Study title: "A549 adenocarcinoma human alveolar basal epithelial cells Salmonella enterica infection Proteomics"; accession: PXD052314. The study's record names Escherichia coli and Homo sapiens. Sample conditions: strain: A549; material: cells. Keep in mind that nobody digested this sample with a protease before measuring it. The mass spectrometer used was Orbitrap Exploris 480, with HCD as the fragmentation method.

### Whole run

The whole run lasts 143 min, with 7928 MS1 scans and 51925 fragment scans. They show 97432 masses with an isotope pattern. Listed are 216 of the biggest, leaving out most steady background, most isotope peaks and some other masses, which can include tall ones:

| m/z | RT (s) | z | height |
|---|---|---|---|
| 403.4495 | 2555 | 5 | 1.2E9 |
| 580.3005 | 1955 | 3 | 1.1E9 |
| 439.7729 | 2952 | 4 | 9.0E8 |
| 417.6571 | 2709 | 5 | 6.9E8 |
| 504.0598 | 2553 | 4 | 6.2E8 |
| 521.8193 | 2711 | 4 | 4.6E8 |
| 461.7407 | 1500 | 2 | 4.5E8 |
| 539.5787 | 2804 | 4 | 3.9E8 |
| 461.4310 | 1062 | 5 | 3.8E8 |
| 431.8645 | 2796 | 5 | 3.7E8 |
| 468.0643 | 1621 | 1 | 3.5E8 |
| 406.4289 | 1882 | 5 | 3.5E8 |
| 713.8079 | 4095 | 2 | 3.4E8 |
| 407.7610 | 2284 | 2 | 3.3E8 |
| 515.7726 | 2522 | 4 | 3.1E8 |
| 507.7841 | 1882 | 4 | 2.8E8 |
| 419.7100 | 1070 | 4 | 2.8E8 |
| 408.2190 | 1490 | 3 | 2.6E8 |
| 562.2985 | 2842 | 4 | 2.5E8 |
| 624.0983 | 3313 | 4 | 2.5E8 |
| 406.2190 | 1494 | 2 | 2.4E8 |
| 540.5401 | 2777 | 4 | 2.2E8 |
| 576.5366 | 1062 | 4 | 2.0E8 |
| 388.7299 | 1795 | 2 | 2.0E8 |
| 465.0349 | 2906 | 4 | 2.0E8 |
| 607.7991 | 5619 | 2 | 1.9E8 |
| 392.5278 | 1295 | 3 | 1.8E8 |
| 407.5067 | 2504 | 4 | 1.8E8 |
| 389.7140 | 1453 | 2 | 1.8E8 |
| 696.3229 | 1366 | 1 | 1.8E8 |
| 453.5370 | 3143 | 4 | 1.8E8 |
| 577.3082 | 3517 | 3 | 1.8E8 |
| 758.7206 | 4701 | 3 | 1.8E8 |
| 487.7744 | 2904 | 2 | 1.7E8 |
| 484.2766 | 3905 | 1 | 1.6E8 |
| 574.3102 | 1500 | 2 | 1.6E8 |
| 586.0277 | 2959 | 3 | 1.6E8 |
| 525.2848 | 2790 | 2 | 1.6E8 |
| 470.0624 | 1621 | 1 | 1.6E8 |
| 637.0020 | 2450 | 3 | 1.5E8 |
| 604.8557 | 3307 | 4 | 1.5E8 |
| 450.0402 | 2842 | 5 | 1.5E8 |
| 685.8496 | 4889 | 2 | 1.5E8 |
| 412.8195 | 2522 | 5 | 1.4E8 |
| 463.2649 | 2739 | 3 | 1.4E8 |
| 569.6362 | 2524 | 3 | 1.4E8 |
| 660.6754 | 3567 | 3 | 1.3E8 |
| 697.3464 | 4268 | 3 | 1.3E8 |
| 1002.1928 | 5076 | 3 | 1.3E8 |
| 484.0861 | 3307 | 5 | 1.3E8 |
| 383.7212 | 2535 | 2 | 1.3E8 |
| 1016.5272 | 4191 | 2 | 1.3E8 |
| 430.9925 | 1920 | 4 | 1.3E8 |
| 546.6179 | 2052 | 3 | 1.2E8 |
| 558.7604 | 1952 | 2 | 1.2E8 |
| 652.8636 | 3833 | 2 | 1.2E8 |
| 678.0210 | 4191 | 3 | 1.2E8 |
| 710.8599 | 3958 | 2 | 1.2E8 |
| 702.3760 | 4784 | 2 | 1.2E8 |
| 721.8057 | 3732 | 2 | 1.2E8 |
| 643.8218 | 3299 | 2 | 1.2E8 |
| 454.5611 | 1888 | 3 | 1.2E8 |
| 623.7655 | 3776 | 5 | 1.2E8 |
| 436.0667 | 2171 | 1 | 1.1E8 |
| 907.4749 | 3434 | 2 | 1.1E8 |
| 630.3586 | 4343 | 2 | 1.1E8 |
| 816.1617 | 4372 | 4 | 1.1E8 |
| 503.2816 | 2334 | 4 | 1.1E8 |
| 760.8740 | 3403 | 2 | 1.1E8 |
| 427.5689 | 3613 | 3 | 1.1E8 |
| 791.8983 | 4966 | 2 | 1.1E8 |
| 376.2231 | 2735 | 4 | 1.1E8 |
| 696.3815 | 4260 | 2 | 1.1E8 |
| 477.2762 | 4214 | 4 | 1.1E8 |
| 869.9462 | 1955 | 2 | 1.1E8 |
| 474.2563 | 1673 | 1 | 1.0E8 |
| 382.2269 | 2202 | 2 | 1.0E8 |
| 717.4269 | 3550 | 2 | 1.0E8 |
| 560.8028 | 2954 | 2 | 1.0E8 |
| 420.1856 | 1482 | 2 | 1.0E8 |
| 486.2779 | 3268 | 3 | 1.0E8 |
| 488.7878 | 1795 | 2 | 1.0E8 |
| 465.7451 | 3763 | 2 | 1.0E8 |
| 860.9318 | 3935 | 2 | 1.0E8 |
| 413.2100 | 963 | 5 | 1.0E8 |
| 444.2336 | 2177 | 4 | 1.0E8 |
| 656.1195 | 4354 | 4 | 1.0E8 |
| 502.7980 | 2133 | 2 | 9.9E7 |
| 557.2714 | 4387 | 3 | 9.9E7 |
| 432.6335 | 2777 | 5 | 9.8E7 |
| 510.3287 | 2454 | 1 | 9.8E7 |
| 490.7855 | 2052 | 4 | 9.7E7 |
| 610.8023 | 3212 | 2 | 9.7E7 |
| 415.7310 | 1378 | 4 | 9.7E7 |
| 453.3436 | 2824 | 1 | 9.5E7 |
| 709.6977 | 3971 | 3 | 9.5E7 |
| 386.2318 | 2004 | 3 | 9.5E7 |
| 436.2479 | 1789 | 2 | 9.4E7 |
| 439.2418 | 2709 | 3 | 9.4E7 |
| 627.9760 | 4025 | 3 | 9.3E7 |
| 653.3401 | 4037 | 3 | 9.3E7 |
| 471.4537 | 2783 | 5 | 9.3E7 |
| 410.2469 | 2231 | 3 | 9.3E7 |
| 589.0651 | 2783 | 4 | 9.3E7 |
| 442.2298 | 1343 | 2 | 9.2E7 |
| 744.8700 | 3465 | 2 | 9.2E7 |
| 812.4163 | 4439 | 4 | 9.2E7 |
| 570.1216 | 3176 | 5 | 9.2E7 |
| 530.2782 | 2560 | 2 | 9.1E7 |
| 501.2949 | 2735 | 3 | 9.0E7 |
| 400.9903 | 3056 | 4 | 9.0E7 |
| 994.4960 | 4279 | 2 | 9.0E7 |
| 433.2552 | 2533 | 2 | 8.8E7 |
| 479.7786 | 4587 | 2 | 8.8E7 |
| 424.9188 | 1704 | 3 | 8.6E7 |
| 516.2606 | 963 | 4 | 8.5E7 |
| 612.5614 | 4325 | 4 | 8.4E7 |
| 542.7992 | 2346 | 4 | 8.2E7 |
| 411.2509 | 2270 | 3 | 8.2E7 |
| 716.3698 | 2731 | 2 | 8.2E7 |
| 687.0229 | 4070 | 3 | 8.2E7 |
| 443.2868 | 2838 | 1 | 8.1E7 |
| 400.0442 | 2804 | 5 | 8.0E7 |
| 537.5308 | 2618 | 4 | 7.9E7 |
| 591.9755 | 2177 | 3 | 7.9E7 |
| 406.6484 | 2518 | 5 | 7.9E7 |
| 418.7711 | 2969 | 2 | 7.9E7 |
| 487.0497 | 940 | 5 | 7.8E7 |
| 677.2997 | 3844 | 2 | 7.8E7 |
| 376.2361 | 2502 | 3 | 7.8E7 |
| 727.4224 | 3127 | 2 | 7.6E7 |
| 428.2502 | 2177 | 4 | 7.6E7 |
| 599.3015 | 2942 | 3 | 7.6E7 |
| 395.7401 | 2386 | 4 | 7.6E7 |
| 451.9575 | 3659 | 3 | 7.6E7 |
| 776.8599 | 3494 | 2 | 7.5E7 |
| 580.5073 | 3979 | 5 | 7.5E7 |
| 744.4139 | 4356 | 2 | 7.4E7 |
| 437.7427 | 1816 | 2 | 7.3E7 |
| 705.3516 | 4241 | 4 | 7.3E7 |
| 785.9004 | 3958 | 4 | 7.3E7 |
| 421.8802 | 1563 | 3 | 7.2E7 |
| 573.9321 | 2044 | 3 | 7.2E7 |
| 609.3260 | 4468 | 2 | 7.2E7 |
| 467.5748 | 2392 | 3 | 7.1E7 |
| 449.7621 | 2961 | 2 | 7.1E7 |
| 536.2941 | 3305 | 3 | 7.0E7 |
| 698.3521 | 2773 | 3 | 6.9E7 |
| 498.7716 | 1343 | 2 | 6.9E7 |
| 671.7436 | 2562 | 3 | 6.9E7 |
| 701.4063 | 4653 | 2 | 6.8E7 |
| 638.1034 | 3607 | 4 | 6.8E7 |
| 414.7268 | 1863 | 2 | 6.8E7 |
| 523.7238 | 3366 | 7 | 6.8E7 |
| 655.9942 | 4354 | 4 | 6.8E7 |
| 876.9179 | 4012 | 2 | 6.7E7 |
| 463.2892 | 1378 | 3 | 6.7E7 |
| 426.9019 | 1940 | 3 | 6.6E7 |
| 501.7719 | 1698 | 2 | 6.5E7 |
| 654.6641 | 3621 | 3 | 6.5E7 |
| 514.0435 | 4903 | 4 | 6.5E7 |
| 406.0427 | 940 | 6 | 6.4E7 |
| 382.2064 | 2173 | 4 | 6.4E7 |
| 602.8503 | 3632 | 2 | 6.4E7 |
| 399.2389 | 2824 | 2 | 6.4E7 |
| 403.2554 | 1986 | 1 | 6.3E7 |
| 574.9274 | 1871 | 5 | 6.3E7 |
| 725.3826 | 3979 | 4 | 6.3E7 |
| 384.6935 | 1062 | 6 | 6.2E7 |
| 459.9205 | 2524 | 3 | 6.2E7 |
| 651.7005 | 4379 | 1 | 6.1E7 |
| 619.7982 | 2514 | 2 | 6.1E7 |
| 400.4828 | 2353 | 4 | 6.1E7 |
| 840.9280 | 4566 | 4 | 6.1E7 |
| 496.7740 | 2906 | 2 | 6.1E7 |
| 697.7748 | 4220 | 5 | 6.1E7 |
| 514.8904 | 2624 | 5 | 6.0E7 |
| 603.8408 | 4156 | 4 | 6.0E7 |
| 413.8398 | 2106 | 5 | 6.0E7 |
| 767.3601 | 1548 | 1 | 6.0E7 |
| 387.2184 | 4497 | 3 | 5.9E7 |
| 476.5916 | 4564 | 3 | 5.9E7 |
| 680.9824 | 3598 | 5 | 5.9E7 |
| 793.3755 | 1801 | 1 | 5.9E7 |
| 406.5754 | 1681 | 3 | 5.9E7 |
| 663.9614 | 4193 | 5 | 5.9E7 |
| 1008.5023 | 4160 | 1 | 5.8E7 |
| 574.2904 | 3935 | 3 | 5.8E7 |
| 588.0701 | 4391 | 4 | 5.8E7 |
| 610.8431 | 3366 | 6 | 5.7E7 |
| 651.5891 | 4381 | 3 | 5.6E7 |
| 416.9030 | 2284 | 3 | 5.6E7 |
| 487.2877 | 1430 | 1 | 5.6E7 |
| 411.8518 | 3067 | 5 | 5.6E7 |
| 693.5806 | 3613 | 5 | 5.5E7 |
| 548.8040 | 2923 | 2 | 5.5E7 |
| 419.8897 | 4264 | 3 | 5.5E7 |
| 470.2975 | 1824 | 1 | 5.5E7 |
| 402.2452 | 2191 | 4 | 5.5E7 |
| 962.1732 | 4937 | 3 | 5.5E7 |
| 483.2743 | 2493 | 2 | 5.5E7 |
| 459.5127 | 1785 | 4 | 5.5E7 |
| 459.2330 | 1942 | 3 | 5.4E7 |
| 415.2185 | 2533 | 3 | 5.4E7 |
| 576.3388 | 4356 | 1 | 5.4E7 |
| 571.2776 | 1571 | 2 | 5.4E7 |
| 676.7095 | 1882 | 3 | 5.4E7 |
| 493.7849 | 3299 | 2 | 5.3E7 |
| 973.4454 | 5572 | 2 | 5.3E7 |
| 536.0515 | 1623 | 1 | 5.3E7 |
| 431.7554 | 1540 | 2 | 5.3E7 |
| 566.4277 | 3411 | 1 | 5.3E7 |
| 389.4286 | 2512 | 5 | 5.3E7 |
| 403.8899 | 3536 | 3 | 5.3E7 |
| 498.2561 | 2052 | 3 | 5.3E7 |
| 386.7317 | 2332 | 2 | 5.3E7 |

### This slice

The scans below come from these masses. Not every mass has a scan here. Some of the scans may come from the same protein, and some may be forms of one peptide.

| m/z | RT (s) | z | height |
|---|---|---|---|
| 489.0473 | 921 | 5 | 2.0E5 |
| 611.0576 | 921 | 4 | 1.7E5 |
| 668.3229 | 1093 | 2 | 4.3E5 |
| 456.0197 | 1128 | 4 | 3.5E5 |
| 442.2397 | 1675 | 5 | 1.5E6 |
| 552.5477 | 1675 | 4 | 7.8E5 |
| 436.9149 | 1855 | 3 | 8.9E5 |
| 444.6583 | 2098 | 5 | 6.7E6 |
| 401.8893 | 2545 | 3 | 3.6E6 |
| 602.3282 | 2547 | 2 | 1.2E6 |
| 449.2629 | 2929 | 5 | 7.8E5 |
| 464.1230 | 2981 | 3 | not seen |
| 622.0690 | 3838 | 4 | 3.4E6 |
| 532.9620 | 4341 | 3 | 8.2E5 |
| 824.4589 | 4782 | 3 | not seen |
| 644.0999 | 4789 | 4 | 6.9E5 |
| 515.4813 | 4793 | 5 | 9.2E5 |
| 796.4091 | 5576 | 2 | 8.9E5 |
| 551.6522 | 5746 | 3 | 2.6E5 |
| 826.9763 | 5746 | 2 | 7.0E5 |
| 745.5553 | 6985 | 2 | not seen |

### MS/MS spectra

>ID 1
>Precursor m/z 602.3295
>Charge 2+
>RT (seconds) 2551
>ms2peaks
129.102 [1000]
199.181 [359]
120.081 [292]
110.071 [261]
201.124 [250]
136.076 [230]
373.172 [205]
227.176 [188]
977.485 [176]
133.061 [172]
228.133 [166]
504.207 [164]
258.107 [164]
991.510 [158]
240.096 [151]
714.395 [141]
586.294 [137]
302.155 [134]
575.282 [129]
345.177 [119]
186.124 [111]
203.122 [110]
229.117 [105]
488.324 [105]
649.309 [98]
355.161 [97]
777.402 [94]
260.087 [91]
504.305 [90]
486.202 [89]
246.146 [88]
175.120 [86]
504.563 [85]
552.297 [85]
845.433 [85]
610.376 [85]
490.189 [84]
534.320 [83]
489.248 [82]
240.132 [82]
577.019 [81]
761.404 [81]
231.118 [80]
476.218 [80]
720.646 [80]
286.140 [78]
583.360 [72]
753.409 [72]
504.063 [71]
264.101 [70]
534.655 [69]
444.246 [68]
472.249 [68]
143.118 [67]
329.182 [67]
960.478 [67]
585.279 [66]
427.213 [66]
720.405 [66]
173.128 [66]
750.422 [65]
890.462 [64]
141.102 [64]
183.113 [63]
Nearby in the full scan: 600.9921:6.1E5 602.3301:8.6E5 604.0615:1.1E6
Possible identities:
  LLAEKWAKMN, probability 99%
Ions assigned: {"y1": 133.061, "y2": 264.101, "y5": 649.309, "y6": 777.402, "y8": 977.485, "y8(2+)": 489.248, "b2": 227.176, "y8-NH3": 960.478, "a2": 199.181}

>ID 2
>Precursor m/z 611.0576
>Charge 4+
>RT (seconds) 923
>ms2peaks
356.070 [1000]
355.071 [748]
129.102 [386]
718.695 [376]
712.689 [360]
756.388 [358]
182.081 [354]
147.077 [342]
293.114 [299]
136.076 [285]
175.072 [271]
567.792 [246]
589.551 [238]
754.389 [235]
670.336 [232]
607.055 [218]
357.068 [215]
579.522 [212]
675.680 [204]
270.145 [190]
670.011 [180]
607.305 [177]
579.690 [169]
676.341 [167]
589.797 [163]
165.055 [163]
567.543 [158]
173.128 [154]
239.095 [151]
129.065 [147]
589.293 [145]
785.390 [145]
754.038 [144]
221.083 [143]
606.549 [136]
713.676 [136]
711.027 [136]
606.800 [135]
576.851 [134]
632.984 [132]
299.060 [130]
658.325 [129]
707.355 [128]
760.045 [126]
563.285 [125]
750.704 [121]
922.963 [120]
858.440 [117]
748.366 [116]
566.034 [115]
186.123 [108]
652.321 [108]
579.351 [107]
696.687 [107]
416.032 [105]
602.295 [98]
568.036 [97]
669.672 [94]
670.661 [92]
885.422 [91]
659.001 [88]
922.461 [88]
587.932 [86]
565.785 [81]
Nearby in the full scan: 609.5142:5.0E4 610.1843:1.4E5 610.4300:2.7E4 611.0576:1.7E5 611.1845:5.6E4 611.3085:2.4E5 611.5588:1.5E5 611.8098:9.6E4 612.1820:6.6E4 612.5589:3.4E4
Possible identities:
  SSIEQKTERNEKKQQMGKEY, probability 90%
Ions assigned: {"y1": 182.081, "y15(3+)": 632.984, "y16(3+)": 675.680, "y17(3+)": 718.695, "y18(3+)": 756.388, "y18(4+)": 567.543, "y19(3+)": 785.390, "b2": 175.072, "b18(3+)": 711.027, "b19(3+)": 754.038, "y2-H2O": 293.114, "b3-H2O": 270.145, "b8-H2O": 885.422, "b12-NH3(2+)": 707.355, "a2": 147.077, "prec-H2O(4+)": 606.549, "prec-NH3(4+)": 606.800, "imm Y": 136.076, "y18(4+) 13C": 567.792, "prec-NH3(4+) 13C": 607.055, "prec-NH3(4+) 13C2": 607.305}

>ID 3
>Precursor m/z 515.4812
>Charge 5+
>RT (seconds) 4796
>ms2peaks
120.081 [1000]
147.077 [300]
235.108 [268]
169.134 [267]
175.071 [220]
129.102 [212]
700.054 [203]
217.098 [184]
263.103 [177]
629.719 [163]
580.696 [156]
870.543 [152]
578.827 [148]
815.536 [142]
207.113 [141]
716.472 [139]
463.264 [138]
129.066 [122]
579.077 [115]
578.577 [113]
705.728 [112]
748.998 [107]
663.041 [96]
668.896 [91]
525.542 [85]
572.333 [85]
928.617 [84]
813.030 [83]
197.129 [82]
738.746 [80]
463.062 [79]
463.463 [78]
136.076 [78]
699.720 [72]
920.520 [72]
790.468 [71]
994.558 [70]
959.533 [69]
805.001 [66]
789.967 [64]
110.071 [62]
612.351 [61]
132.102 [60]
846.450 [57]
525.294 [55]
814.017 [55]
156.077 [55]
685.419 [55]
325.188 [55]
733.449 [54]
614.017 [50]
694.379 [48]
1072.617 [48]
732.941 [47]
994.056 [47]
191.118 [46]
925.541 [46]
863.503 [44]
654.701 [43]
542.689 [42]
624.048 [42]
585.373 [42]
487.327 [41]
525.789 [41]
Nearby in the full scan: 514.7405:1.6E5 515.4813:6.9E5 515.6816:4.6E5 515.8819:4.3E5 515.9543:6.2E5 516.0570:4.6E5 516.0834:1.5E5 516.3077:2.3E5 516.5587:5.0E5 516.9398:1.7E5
Possible identities:
  FDPVQFNFNKIRPGEVLFRLH, probability 99%
Ions assigned: {"y1": 156.077, "y4": 572.333, "y5": 685.419, "y10(2+)": 612.351, "y11(2+)": 668.896, "y12(2+)": 732.941, "y13(2+)": 789.967, "y14(2+)": 863.503, "y15(2+)": 920.520, "y15(3+)": 614.017, "y16(2+)": 994.056, "y16(3+)": 663.041, "y17(3+)": 705.728, "y18(3+)": 738.746, "y19(5+)": 463.062, "b2": 263.103, "y9-H2O(2+)": 525.294, "y9-NH3(2+)": 525.789, "a2": 235.108, "internal PVQ": 325.188, "imm H": 110.071, "imm F": 120.081, "y19(5+) 13C": 463.264, "y19(5+) 13C2": 463.463, "y12(2+) 13C": 733.449, "y13(2+) 13C": 790.468, "y16(2+) 13C": 994.558}

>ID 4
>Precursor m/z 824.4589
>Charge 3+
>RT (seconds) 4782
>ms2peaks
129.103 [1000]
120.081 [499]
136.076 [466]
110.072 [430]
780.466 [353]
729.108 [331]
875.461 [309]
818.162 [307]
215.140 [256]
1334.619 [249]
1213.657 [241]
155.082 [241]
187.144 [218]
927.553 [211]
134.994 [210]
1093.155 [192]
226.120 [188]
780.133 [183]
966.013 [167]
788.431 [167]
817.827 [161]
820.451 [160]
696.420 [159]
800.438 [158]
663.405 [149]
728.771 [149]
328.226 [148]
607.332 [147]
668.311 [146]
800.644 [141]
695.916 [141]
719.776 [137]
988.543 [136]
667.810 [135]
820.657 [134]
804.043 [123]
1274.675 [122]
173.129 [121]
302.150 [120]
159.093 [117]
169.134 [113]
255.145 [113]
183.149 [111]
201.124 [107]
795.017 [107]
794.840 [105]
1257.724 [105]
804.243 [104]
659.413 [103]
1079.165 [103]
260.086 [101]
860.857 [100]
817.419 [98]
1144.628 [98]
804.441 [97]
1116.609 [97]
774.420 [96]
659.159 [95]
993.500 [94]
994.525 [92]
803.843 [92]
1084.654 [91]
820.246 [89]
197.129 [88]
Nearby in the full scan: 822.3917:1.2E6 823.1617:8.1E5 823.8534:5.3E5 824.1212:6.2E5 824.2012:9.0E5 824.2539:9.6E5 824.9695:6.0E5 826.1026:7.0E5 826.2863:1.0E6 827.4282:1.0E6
Possible identities: unidentified

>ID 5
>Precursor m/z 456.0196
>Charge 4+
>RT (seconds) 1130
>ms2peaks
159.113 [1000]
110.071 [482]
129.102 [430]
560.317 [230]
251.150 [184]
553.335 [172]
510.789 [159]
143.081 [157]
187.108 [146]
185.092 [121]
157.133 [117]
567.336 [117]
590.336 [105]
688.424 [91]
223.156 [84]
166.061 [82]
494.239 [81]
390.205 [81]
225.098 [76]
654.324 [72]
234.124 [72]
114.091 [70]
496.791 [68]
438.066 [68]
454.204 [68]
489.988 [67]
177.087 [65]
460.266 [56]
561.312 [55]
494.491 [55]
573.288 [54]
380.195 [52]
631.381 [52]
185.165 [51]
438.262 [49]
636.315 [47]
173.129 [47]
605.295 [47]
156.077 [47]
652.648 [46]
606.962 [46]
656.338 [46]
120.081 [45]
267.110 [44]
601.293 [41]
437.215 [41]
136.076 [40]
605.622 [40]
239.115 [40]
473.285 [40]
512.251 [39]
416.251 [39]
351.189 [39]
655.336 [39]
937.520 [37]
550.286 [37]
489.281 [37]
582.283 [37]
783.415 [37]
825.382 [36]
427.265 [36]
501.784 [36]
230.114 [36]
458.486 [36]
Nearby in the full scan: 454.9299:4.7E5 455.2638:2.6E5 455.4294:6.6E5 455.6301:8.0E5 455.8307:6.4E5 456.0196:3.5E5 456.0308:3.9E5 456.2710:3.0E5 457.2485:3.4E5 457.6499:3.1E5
Possible identities:
  GVQRRPPQTIKSVRQA, probability 90%
Ions assigned: {"y4": 473.285, "y5": 560.317, "b8(2+)": 460.266, "b9(2+)": 510.789, "b10(2+)": 567.336, "b11(2+)": 631.381, "b9-H2O(2+)": 501.784, "a2": 129.102}

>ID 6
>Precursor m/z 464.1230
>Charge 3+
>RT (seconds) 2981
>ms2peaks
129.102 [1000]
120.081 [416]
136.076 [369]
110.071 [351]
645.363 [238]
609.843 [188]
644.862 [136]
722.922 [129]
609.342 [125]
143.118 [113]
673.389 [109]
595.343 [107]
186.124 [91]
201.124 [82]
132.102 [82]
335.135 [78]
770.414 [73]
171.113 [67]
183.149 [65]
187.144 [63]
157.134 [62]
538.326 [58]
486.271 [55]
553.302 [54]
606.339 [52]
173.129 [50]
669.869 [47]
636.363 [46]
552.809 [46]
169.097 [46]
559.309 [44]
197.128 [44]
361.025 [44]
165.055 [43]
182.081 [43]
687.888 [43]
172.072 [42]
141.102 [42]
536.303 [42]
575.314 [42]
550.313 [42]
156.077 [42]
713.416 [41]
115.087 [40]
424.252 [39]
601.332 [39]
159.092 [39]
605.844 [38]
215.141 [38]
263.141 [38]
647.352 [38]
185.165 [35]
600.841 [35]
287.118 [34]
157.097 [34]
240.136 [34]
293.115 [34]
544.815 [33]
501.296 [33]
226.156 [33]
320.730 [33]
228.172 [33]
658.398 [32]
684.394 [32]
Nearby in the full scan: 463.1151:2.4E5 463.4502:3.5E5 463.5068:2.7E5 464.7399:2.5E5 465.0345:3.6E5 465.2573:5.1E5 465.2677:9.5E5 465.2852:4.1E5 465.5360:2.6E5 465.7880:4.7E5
Possible identities: not identified

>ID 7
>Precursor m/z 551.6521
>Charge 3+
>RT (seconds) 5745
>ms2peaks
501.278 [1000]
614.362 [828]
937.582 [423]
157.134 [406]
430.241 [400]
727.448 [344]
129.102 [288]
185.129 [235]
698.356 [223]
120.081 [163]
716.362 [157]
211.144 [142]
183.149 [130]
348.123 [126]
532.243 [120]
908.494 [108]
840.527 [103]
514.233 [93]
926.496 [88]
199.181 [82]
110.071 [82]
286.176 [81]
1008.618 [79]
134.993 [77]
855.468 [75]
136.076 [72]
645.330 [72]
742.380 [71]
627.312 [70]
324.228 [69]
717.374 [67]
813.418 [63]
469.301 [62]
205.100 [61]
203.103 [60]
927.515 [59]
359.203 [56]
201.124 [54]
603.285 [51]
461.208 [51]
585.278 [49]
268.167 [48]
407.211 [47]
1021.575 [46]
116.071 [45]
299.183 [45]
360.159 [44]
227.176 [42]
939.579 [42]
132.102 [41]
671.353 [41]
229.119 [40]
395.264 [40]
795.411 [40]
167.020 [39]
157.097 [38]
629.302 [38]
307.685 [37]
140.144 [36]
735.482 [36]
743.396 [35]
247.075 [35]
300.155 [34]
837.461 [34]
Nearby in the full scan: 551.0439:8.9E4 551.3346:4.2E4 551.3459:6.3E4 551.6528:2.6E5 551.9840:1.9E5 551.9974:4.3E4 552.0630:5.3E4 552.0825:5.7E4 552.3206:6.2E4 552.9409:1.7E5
Possible identities:
  ALTMDLAPLLLAARSP, probability 99%
Ions assigned: {"y1": 116.071, "y2": 203.103, "y3": 359.203, "y4": 430.241, "y5": 501.278, "y6": 614.362, "y6(2+)": 307.685, "y7": 727.448, "y8": 840.527, "y9": 937.582, "y9(2+)": 469.301, "y10": 1008.618, "b2": 185.129, "b3": 286.176, "b5": 532.243, "b6": 645.330, "b7": 716.362, "b8": 813.418, "b9": 926.496, "b3-H2O": 268.167, "b5-H2O": 514.233, "b6-H2O": 627.312, "b7-H2O": 698.356, "b8-H2O": 795.411, "b9-H2O": 908.494, "b10-H2O": 1021.575, "a2": 157.134, "internal PL-CO": 183.149, "internal LL-CO": 199.181, "internal DL-CO": 201.124, "internal PL": 211.144, "internal LL": 227.176, "internal DL": 229.119, "internal MD": 247.075, "internal AAR": 299.183, "internal DLA": 300.155, "internal PLL": 324.228, "internal TMD": 348.123, "internal MDL": 360.159, "internal LAPL": 395.264, "internal LTMD": 461.208}

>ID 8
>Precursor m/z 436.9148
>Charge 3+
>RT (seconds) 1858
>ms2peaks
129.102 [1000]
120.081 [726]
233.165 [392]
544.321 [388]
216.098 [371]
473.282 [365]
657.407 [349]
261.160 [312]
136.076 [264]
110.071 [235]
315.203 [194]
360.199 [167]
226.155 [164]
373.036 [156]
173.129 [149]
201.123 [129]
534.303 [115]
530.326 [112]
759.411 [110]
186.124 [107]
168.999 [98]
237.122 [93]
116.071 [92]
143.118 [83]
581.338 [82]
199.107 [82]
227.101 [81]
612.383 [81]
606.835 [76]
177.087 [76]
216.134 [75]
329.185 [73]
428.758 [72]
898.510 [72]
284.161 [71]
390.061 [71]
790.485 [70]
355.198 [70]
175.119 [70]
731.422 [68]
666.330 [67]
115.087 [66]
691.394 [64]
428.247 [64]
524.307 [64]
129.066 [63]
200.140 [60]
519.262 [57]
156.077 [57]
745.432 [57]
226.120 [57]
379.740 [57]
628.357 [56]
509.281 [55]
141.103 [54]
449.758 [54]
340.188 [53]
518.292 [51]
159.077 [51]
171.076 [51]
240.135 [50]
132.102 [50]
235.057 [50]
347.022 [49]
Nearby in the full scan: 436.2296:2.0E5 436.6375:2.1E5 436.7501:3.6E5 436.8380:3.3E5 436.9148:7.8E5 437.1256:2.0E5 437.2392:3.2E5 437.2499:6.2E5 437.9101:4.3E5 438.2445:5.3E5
Possible identities:
  FNKEFLSKPKA, probability 99%
Ions assigned: {"y3": 315.203, "y5": 530.326, "y7": 790.485, "y9(2+)": 524.307, "y10(2+)": 581.338, "b4": 519.262, "b5": 666.330, "y2-H2O": 200.140, "y2-NH3": 201.123, "imm F": 120.081}

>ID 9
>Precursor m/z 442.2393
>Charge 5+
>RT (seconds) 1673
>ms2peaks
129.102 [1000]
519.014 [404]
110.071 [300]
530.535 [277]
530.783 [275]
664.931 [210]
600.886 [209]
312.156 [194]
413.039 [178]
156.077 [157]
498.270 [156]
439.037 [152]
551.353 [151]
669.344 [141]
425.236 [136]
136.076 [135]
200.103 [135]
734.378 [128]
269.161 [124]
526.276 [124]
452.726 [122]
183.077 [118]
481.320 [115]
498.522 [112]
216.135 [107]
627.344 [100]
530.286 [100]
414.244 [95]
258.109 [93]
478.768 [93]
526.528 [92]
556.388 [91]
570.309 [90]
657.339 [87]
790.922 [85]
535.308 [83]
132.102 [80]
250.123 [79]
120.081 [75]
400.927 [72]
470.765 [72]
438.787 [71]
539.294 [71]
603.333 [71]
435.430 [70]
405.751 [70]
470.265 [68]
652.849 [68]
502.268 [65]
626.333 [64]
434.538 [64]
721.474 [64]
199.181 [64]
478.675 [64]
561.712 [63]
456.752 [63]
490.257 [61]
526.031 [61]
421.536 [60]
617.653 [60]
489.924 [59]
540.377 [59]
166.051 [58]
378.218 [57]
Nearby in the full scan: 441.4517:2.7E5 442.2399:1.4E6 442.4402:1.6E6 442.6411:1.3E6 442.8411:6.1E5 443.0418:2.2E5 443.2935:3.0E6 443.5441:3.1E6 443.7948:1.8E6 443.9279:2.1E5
Possible identities:
  AQEAVKLYNNHEIRSGKHI, probability 99%
Ions assigned: {"y1": 132.102, "y2": 269.161, "y7(2+)": 405.751, "y8(2+)": 470.265, "y11(2+)": 652.849, "y12(2+)": 734.378, "y12(3+)": 489.924, "y13(2+)": 790.922, "y14(3+)": 570.309, "y15(3+)": 603.333, "b2": 200.103, "b6": 627.344, "y9-NH3(2+)": 530.286, "b2-NH3": 183.077, "internal IRSG": 414.244, "imm H": 110.071, "imm Y": 136.076, "y8(2+) 13C": 470.765, "y12(3+) 13C": 490.257}

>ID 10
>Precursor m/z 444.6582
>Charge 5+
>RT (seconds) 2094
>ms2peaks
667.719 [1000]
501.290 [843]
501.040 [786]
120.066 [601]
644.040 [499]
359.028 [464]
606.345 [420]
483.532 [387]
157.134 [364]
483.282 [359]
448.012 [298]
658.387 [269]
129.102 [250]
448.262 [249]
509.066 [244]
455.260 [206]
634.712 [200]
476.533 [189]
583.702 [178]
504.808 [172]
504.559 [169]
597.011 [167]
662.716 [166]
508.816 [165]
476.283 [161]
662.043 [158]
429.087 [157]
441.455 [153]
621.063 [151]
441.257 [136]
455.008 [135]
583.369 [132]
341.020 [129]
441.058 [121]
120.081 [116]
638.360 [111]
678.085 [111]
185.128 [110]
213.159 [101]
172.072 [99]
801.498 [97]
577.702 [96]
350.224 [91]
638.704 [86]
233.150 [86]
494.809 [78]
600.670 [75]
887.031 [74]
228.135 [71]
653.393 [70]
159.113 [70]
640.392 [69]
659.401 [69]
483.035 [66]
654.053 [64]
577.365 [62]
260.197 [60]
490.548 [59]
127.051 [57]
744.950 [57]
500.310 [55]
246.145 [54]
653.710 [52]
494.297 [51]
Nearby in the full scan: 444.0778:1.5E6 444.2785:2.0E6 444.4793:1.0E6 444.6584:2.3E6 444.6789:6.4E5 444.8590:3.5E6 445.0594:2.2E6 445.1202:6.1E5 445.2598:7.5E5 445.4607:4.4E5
Possible identities: unidentified

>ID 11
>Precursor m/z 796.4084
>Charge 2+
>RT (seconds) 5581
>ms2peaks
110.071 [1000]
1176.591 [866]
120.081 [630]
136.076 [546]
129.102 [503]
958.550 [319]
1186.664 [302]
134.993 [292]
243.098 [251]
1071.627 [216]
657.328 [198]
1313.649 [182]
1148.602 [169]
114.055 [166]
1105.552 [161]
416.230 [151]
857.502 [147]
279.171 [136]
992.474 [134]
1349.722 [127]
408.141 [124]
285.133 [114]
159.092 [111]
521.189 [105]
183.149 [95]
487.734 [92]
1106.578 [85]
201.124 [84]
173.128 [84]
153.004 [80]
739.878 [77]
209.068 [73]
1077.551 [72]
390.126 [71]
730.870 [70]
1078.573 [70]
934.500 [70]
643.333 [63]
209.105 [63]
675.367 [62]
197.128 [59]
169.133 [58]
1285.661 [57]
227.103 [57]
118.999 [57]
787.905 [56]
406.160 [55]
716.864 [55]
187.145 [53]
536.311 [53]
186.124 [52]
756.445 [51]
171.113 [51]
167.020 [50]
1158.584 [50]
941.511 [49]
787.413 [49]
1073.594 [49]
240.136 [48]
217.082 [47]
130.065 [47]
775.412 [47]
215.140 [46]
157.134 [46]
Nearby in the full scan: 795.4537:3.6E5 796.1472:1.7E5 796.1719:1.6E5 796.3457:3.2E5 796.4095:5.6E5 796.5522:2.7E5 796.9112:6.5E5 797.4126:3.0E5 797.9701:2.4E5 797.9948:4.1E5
Possible identities:
  [+42.0106]-AEYDLTTRIAHFL, probability 99%
Ions assigned: {"y2": 279.171, "y3": 416.230, "y6": 756.445, "y7": 857.502, "y8": 958.550, "y9": 1071.627, "y9(2+)": 536.311, "y10": 1186.664, "y11": 1349.722, "y11(2+)": 675.367, "y12(2+)": 739.878, "b1": 114.055, "b2": 243.098, "b3": 406.160, "b4": 521.189, "b8": 992.474, "b9": 1105.552, "b10": 1176.591, "b11": 1313.649, "b11(2+)": 657.328, "b12(2+)": 730.870, "y8-NH3": 941.511, "b8-H2O(2+)": 487.734, "b10-H2O": 1158.584, "a9": 1077.551, "a10": 1148.602, "a11": 1285.661, "prec-H2O(2+)": 787.413, "prec-NH3(2+)": 787.905, "internal LT-CO": 187.145, "internal LT-H2O": 197.128, "internal AH": 209.105, "internal LT": 215.140, "internal HF": 285.133, "internal EYD": 408.141, "imm H": 110.071, "imm F": 120.081, "imm Y": 136.076}

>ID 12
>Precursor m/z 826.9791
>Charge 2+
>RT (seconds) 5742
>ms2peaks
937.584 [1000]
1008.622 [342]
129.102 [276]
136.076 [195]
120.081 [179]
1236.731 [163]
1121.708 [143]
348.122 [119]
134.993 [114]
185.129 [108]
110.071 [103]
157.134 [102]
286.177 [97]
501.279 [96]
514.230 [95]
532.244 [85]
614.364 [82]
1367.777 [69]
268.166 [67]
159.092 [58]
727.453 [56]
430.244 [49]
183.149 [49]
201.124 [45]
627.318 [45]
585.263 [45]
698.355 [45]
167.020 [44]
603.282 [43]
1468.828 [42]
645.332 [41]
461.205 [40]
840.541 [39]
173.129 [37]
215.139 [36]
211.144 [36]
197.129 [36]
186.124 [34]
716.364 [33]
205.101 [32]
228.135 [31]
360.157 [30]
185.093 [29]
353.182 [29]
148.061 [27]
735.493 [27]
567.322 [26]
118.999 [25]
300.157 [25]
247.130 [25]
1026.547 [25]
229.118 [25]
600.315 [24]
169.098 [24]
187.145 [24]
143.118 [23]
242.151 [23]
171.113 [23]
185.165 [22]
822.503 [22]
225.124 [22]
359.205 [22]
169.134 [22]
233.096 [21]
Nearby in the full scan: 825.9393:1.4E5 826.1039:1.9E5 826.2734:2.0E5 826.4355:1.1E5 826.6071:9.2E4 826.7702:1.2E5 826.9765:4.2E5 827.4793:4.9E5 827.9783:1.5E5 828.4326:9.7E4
The same neutral mass as scan 7, at another charge and at about the same time. Recurring here: that scan's y3, y4, y5, y6, y7, y8, y9 and y10.
Possible identities:
  ALTMDLAPLLLAARSP, probability 90%
Ions assigned: {"y3": 359.205, "y4": 430.244, "y5": 501.279, "y6": 614.364, "y7": 727.453, "y8": 840.541, "y9": 937.584, "y10": 1008.622, "y11": 1121.708, "y12": 1236.731, "y13": 1367.777, "y14": 1468.828, "b2": 185.129, "b3": 286.177, "b5": 532.244, "b6": 645.332, "b7": 716.364, "y2-H2O": 185.093, "b3-H2O": 268.166, "b5-H2O": 514.230, "b6-H2O": 627.318, "b7-H2O": 698.355, "a2": 157.134, "internal AP": 169.098, "internal PL-CO": 183.149, "internal LT-CO": 187.145, "internal LT-H2O": 197.129, "internal DL-CO": 201.124, "internal TM-CO": 205.101, "internal PL": 211.144, "internal LT": 215.139, "internal DL": 229.118, "internal TM": 233.096, "internal DLA": 300.157, "internal TMD": 348.122, "internal MDL": 360.157, "internal LTMD": 461.205}

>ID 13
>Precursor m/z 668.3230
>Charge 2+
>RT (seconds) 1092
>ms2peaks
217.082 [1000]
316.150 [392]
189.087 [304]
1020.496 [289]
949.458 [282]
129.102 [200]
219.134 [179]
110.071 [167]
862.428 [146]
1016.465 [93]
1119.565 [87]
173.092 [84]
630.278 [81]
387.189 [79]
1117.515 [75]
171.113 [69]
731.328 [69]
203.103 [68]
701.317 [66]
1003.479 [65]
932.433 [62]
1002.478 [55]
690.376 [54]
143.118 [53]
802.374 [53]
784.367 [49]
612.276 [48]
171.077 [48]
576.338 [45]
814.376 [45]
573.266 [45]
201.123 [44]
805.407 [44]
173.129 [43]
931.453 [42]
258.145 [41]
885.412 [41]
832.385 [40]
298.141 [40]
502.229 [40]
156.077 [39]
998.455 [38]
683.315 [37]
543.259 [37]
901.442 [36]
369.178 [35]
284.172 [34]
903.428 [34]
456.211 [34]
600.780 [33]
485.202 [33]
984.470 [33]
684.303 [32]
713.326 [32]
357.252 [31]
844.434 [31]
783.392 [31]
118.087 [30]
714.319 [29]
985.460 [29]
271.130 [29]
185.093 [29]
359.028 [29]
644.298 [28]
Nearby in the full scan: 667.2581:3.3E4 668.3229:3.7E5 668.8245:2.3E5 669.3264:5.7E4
Possible identities:
  SEVASGDNKQTTV, probability 99%
Ions assigned: {"y1": 118.087, "y2": 219.134, "y5": 576.338, "y6": 690.376, "y7": 805.407, "y8": 862.428, "y9": 949.458, "y10": 1020.496, "y11": 1119.565, "b2": 217.082, "b3": 316.150, "b4": 387.189, "b10": 1016.465, "b11": 1117.515, "y2-H2O": 201.123, "y9-H2O": 931.453, "y9-NH3": 932.433, "y10-H2O": 1002.478, "y10-NH3": 1003.479, "b3-H2O": 298.141, "b4-H2O": 369.178, "b5-H2O": 456.211, "b10-H2O": 998.455, "b12-H2O(2+)": 600.780, "a2": 189.087, "internal VA-CO": 143.118, "internal VA": 171.113, "internal TT-H2O": 185.093, "internal TT": 203.103, "internal VAS": 258.145}

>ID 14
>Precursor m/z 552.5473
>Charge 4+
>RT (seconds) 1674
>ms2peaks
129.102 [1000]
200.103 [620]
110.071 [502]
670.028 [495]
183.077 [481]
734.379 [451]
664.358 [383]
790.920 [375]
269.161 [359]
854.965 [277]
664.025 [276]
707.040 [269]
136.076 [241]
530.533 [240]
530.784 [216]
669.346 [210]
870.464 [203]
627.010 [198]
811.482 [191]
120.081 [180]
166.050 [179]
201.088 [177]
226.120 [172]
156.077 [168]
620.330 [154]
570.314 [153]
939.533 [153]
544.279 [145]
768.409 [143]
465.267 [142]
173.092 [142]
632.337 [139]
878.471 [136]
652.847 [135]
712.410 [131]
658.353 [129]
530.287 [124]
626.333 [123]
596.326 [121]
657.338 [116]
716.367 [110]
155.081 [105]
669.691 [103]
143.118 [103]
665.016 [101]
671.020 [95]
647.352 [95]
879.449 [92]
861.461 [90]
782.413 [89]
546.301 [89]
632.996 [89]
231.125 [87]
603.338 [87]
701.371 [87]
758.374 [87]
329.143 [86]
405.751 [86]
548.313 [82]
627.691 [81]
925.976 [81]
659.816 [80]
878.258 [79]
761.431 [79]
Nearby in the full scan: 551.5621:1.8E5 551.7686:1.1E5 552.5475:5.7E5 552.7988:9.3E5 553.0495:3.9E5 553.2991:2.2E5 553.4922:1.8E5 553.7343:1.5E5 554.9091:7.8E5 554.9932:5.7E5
The same neutral mass as scan 9, at another charge and at about the same time. Shared peaks include that scan's b2, y2, y7(2+), y11(2+), y12(2+), y13(2+), y14(3+) and y15(3+).
Possible identities:
  AQEAVKLYNNHEIRSGKHI, probability 99%
Ions assigned: {"y2": 269.161, "y7(2+)": 405.751, "y8": 939.533, "y11(2+)": 652.847, "y12(2+)": 734.379, "y13(2+)": 790.920, "y14(2+)": 854.965, "y14(3+)": 570.314, "y15(3+)": 603.338, "y16(3+)": 627.010, "y17(3+)": 670.028, "b2": 200.103, "b3": 329.143, "y9-NH3(2+)": 530.287, "y13-NH3(2+)": 782.413, "b2-NH3": 183.077, "internal EA-CO": 173.092, "internal EA": 201.088, "imm H": 110.071, "imm Y": 136.076}

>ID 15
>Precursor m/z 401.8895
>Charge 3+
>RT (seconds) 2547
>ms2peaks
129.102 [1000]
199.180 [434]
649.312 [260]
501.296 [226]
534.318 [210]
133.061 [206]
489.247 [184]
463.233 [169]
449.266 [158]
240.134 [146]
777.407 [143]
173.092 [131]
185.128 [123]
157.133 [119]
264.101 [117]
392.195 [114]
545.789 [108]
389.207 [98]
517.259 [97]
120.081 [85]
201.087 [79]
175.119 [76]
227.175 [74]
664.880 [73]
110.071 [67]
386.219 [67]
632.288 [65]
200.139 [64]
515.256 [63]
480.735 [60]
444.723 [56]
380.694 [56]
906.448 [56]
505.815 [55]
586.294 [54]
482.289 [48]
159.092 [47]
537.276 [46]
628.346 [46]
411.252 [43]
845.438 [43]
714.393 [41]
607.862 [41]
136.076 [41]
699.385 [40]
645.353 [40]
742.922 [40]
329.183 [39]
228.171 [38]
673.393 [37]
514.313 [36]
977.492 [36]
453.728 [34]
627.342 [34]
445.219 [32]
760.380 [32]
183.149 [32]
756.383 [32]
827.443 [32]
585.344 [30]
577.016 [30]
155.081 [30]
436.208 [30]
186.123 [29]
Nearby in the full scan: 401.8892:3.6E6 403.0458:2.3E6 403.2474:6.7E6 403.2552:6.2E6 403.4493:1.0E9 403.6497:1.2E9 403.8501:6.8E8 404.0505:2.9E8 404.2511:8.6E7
The same neutral mass as scan 1, at another charge and at about the same time. The peaks in common include that scan's b2, y1, y2, y5, y6, y8 and y8(2+).
Possible identities:
  LLAEKWAKMN, probability 99%
Ions assigned: {"y1": 133.061, "y2": 264.101, "y3": 392.195, "y4": 463.233, "y5": 649.312, "y6": 777.407, "y6(2+)": 389.207, "y7": 906.448, "y7(2+)": 453.728, "y8": 977.492, "y8(2+)": 489.247, "y9(2+)": 545.789, "b2": 227.175, "y5-NH3": 632.288, "y6-NH3": 760.380, "y6-NH3(2+)": 380.694, "y7-H2O(2+)": 444.723, "y7-NH3(2+)": 445.219, "y8-NH3(2+)": 480.735, "y9-NH3(2+)": 537.276, "a2": 199.180, "internal AEK": 329.183, "internal KWA": 386.219, "internal KWAK": 514.313, "internal WAKM": 517.259, "imm W": 159.092}

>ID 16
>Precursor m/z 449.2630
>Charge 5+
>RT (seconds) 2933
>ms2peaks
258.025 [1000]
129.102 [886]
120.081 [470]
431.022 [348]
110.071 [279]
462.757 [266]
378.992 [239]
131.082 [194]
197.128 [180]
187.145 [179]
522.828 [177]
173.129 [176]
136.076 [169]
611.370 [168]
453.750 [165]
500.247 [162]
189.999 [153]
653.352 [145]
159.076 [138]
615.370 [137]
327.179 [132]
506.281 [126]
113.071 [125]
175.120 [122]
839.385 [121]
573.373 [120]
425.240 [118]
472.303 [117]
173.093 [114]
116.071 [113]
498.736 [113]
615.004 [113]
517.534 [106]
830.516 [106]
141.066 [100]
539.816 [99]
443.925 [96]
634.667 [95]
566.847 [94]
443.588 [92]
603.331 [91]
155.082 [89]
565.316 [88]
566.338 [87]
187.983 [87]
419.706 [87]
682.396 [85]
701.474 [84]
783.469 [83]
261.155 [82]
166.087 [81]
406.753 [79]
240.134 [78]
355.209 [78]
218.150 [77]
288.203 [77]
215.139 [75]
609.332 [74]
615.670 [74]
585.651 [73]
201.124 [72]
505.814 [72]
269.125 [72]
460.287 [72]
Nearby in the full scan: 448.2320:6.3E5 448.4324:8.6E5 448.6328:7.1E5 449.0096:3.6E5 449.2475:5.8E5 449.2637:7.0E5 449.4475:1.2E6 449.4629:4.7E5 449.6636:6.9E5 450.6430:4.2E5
Possible identities:
  [+42.0106]-ARHVFLTGPPGVGKTTLIHKA, probability 90%
Ions assigned: {"y2": 218.150, "y3": 355.209, "y7": 783.469, "y12(2+)": 611.370, "b4": 506.281, "b5": 653.352, "b5(2+)": 327.179, "b8(2+)": 462.757, "y2-NH3": 201.124, "b7-H2O(2+)": 425.240, "b8-H2O(2+)": 453.750, "imm H": 110.071, "imm F": 120.081}

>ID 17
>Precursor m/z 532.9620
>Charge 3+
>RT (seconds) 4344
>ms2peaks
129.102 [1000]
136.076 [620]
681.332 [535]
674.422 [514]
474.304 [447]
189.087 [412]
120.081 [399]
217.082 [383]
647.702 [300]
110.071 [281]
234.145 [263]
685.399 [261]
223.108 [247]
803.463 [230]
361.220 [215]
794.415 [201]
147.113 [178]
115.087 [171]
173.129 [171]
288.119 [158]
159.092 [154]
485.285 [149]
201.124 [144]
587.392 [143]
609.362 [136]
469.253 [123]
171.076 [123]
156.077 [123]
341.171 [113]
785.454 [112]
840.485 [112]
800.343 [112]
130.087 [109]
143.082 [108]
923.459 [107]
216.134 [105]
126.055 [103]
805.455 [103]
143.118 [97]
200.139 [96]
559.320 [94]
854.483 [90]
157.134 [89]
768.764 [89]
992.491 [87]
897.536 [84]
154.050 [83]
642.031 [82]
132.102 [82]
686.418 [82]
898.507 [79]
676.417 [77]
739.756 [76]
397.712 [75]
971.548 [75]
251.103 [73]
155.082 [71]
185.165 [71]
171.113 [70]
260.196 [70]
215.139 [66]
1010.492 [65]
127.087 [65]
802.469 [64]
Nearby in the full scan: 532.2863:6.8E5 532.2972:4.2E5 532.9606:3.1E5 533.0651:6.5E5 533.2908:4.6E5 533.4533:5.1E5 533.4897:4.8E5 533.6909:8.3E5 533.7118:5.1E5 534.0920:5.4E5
Possible identities:
  TRGPGPDLESLISRV, probability 99%
Ions assigned: {"y3": 361.220, "y4": 474.304, "y5": 587.392, "y6": 674.422, "y7": 803.463, "b5": 469.253, "b7": 681.332, "b7(2+)": 341.171, "b8": 794.415, "b8(2+)": 397.712, "b9": 923.459, "b10": 1010.492, "y7-H2O": 785.454}

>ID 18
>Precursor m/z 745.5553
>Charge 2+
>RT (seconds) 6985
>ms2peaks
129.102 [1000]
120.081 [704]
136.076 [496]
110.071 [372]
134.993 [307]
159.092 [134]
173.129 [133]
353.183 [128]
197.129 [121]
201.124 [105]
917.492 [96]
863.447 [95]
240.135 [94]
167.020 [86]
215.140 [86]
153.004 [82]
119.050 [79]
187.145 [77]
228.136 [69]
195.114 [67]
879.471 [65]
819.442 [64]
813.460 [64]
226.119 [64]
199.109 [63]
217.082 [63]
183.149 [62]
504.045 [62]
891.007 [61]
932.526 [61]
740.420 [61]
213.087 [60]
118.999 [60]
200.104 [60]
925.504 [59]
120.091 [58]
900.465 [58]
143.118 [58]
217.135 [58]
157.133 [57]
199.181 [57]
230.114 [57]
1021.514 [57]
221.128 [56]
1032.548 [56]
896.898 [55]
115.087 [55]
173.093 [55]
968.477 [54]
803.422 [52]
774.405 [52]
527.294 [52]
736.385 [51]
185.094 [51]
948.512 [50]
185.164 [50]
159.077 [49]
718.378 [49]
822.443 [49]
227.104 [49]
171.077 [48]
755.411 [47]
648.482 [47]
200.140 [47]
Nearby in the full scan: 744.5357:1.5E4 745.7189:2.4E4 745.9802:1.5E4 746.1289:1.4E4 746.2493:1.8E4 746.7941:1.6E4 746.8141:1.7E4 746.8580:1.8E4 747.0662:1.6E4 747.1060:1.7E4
Possible identities: unassigned

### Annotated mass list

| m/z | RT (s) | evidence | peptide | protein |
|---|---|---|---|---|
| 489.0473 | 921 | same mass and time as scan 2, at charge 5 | SSIEQKTERNEKKQQMGKEY | YWHAB |
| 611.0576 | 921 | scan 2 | SSIEQKTERNEKKQQMGKEY | YWHAB |
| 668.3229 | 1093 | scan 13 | SEVASGDNKQTTV | YWHAB |
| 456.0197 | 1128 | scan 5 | GVQRRPPQTIKSVRQA | GDPGP1 |
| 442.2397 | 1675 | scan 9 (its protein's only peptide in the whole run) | AQEAVKLYNNHEIRSGKHI | SYNCRIP (rests on one peptide) |
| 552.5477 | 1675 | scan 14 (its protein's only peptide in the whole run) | AQEAVKLYNNHEIRSGKHI | SYNCRIP (rests on one peptide) |
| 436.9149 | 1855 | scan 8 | FNKEFLSKPKA | PLA2G4A |
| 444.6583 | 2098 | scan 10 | no label | - |
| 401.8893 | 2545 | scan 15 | LLAEKWAKMN | PLA2G4A |
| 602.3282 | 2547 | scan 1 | LLAEKWAKMN | PLA2G4A |
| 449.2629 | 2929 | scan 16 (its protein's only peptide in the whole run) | [+42.0106]-ARHVFLTGPPGVGKTTLIHKA | NTPCR (rests on one peptide) |
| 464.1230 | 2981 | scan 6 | no label | - |
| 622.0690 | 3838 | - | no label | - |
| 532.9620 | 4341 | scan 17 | TRGPGPDLESLISRV | GDPGP1 |
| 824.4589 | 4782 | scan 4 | no label | - |
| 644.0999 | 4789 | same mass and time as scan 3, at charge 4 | FDPVQFNFNKIRPGEVLFRLH | GDPGP1 |
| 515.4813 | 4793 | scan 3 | FDPVQFNFNKIRPGEVLFRLH | GDPGP1 |
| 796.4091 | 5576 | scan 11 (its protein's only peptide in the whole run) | [+42.0106]-AEYDLTTRIAHFL | EIF3E (rests on one peptide) |
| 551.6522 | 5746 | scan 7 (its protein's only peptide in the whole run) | ALTMDLAPLLLAARSP | C8orf82 (rests on one peptide) |
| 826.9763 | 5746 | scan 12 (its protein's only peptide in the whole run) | ALTMDLAPLLLAARSP | C8orf82 (rests on one peptide) |
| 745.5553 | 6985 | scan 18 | no label | - |

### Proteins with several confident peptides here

- Scans 1, 8 and 15: 2 peptides of Cytosolic phospholipase A2 (PLA2G4A, P47712). These scans cover residues 591-600 and 739-749 of its 749 residues.
- Scans 2 and 13: 2 peptides of 14-3-3 protein beta/alpha (YWHAB, P31946). These scans cover residues 65-84 and 132-144 of its 246 residues.
- Scans 3, 5 and 17: 3 peptides of GDP-D-glucose phosphorylase 1 (GDPGP1, Q6ZNW5). These scans cover residues 103-139 and 259-273 of its 385 residues.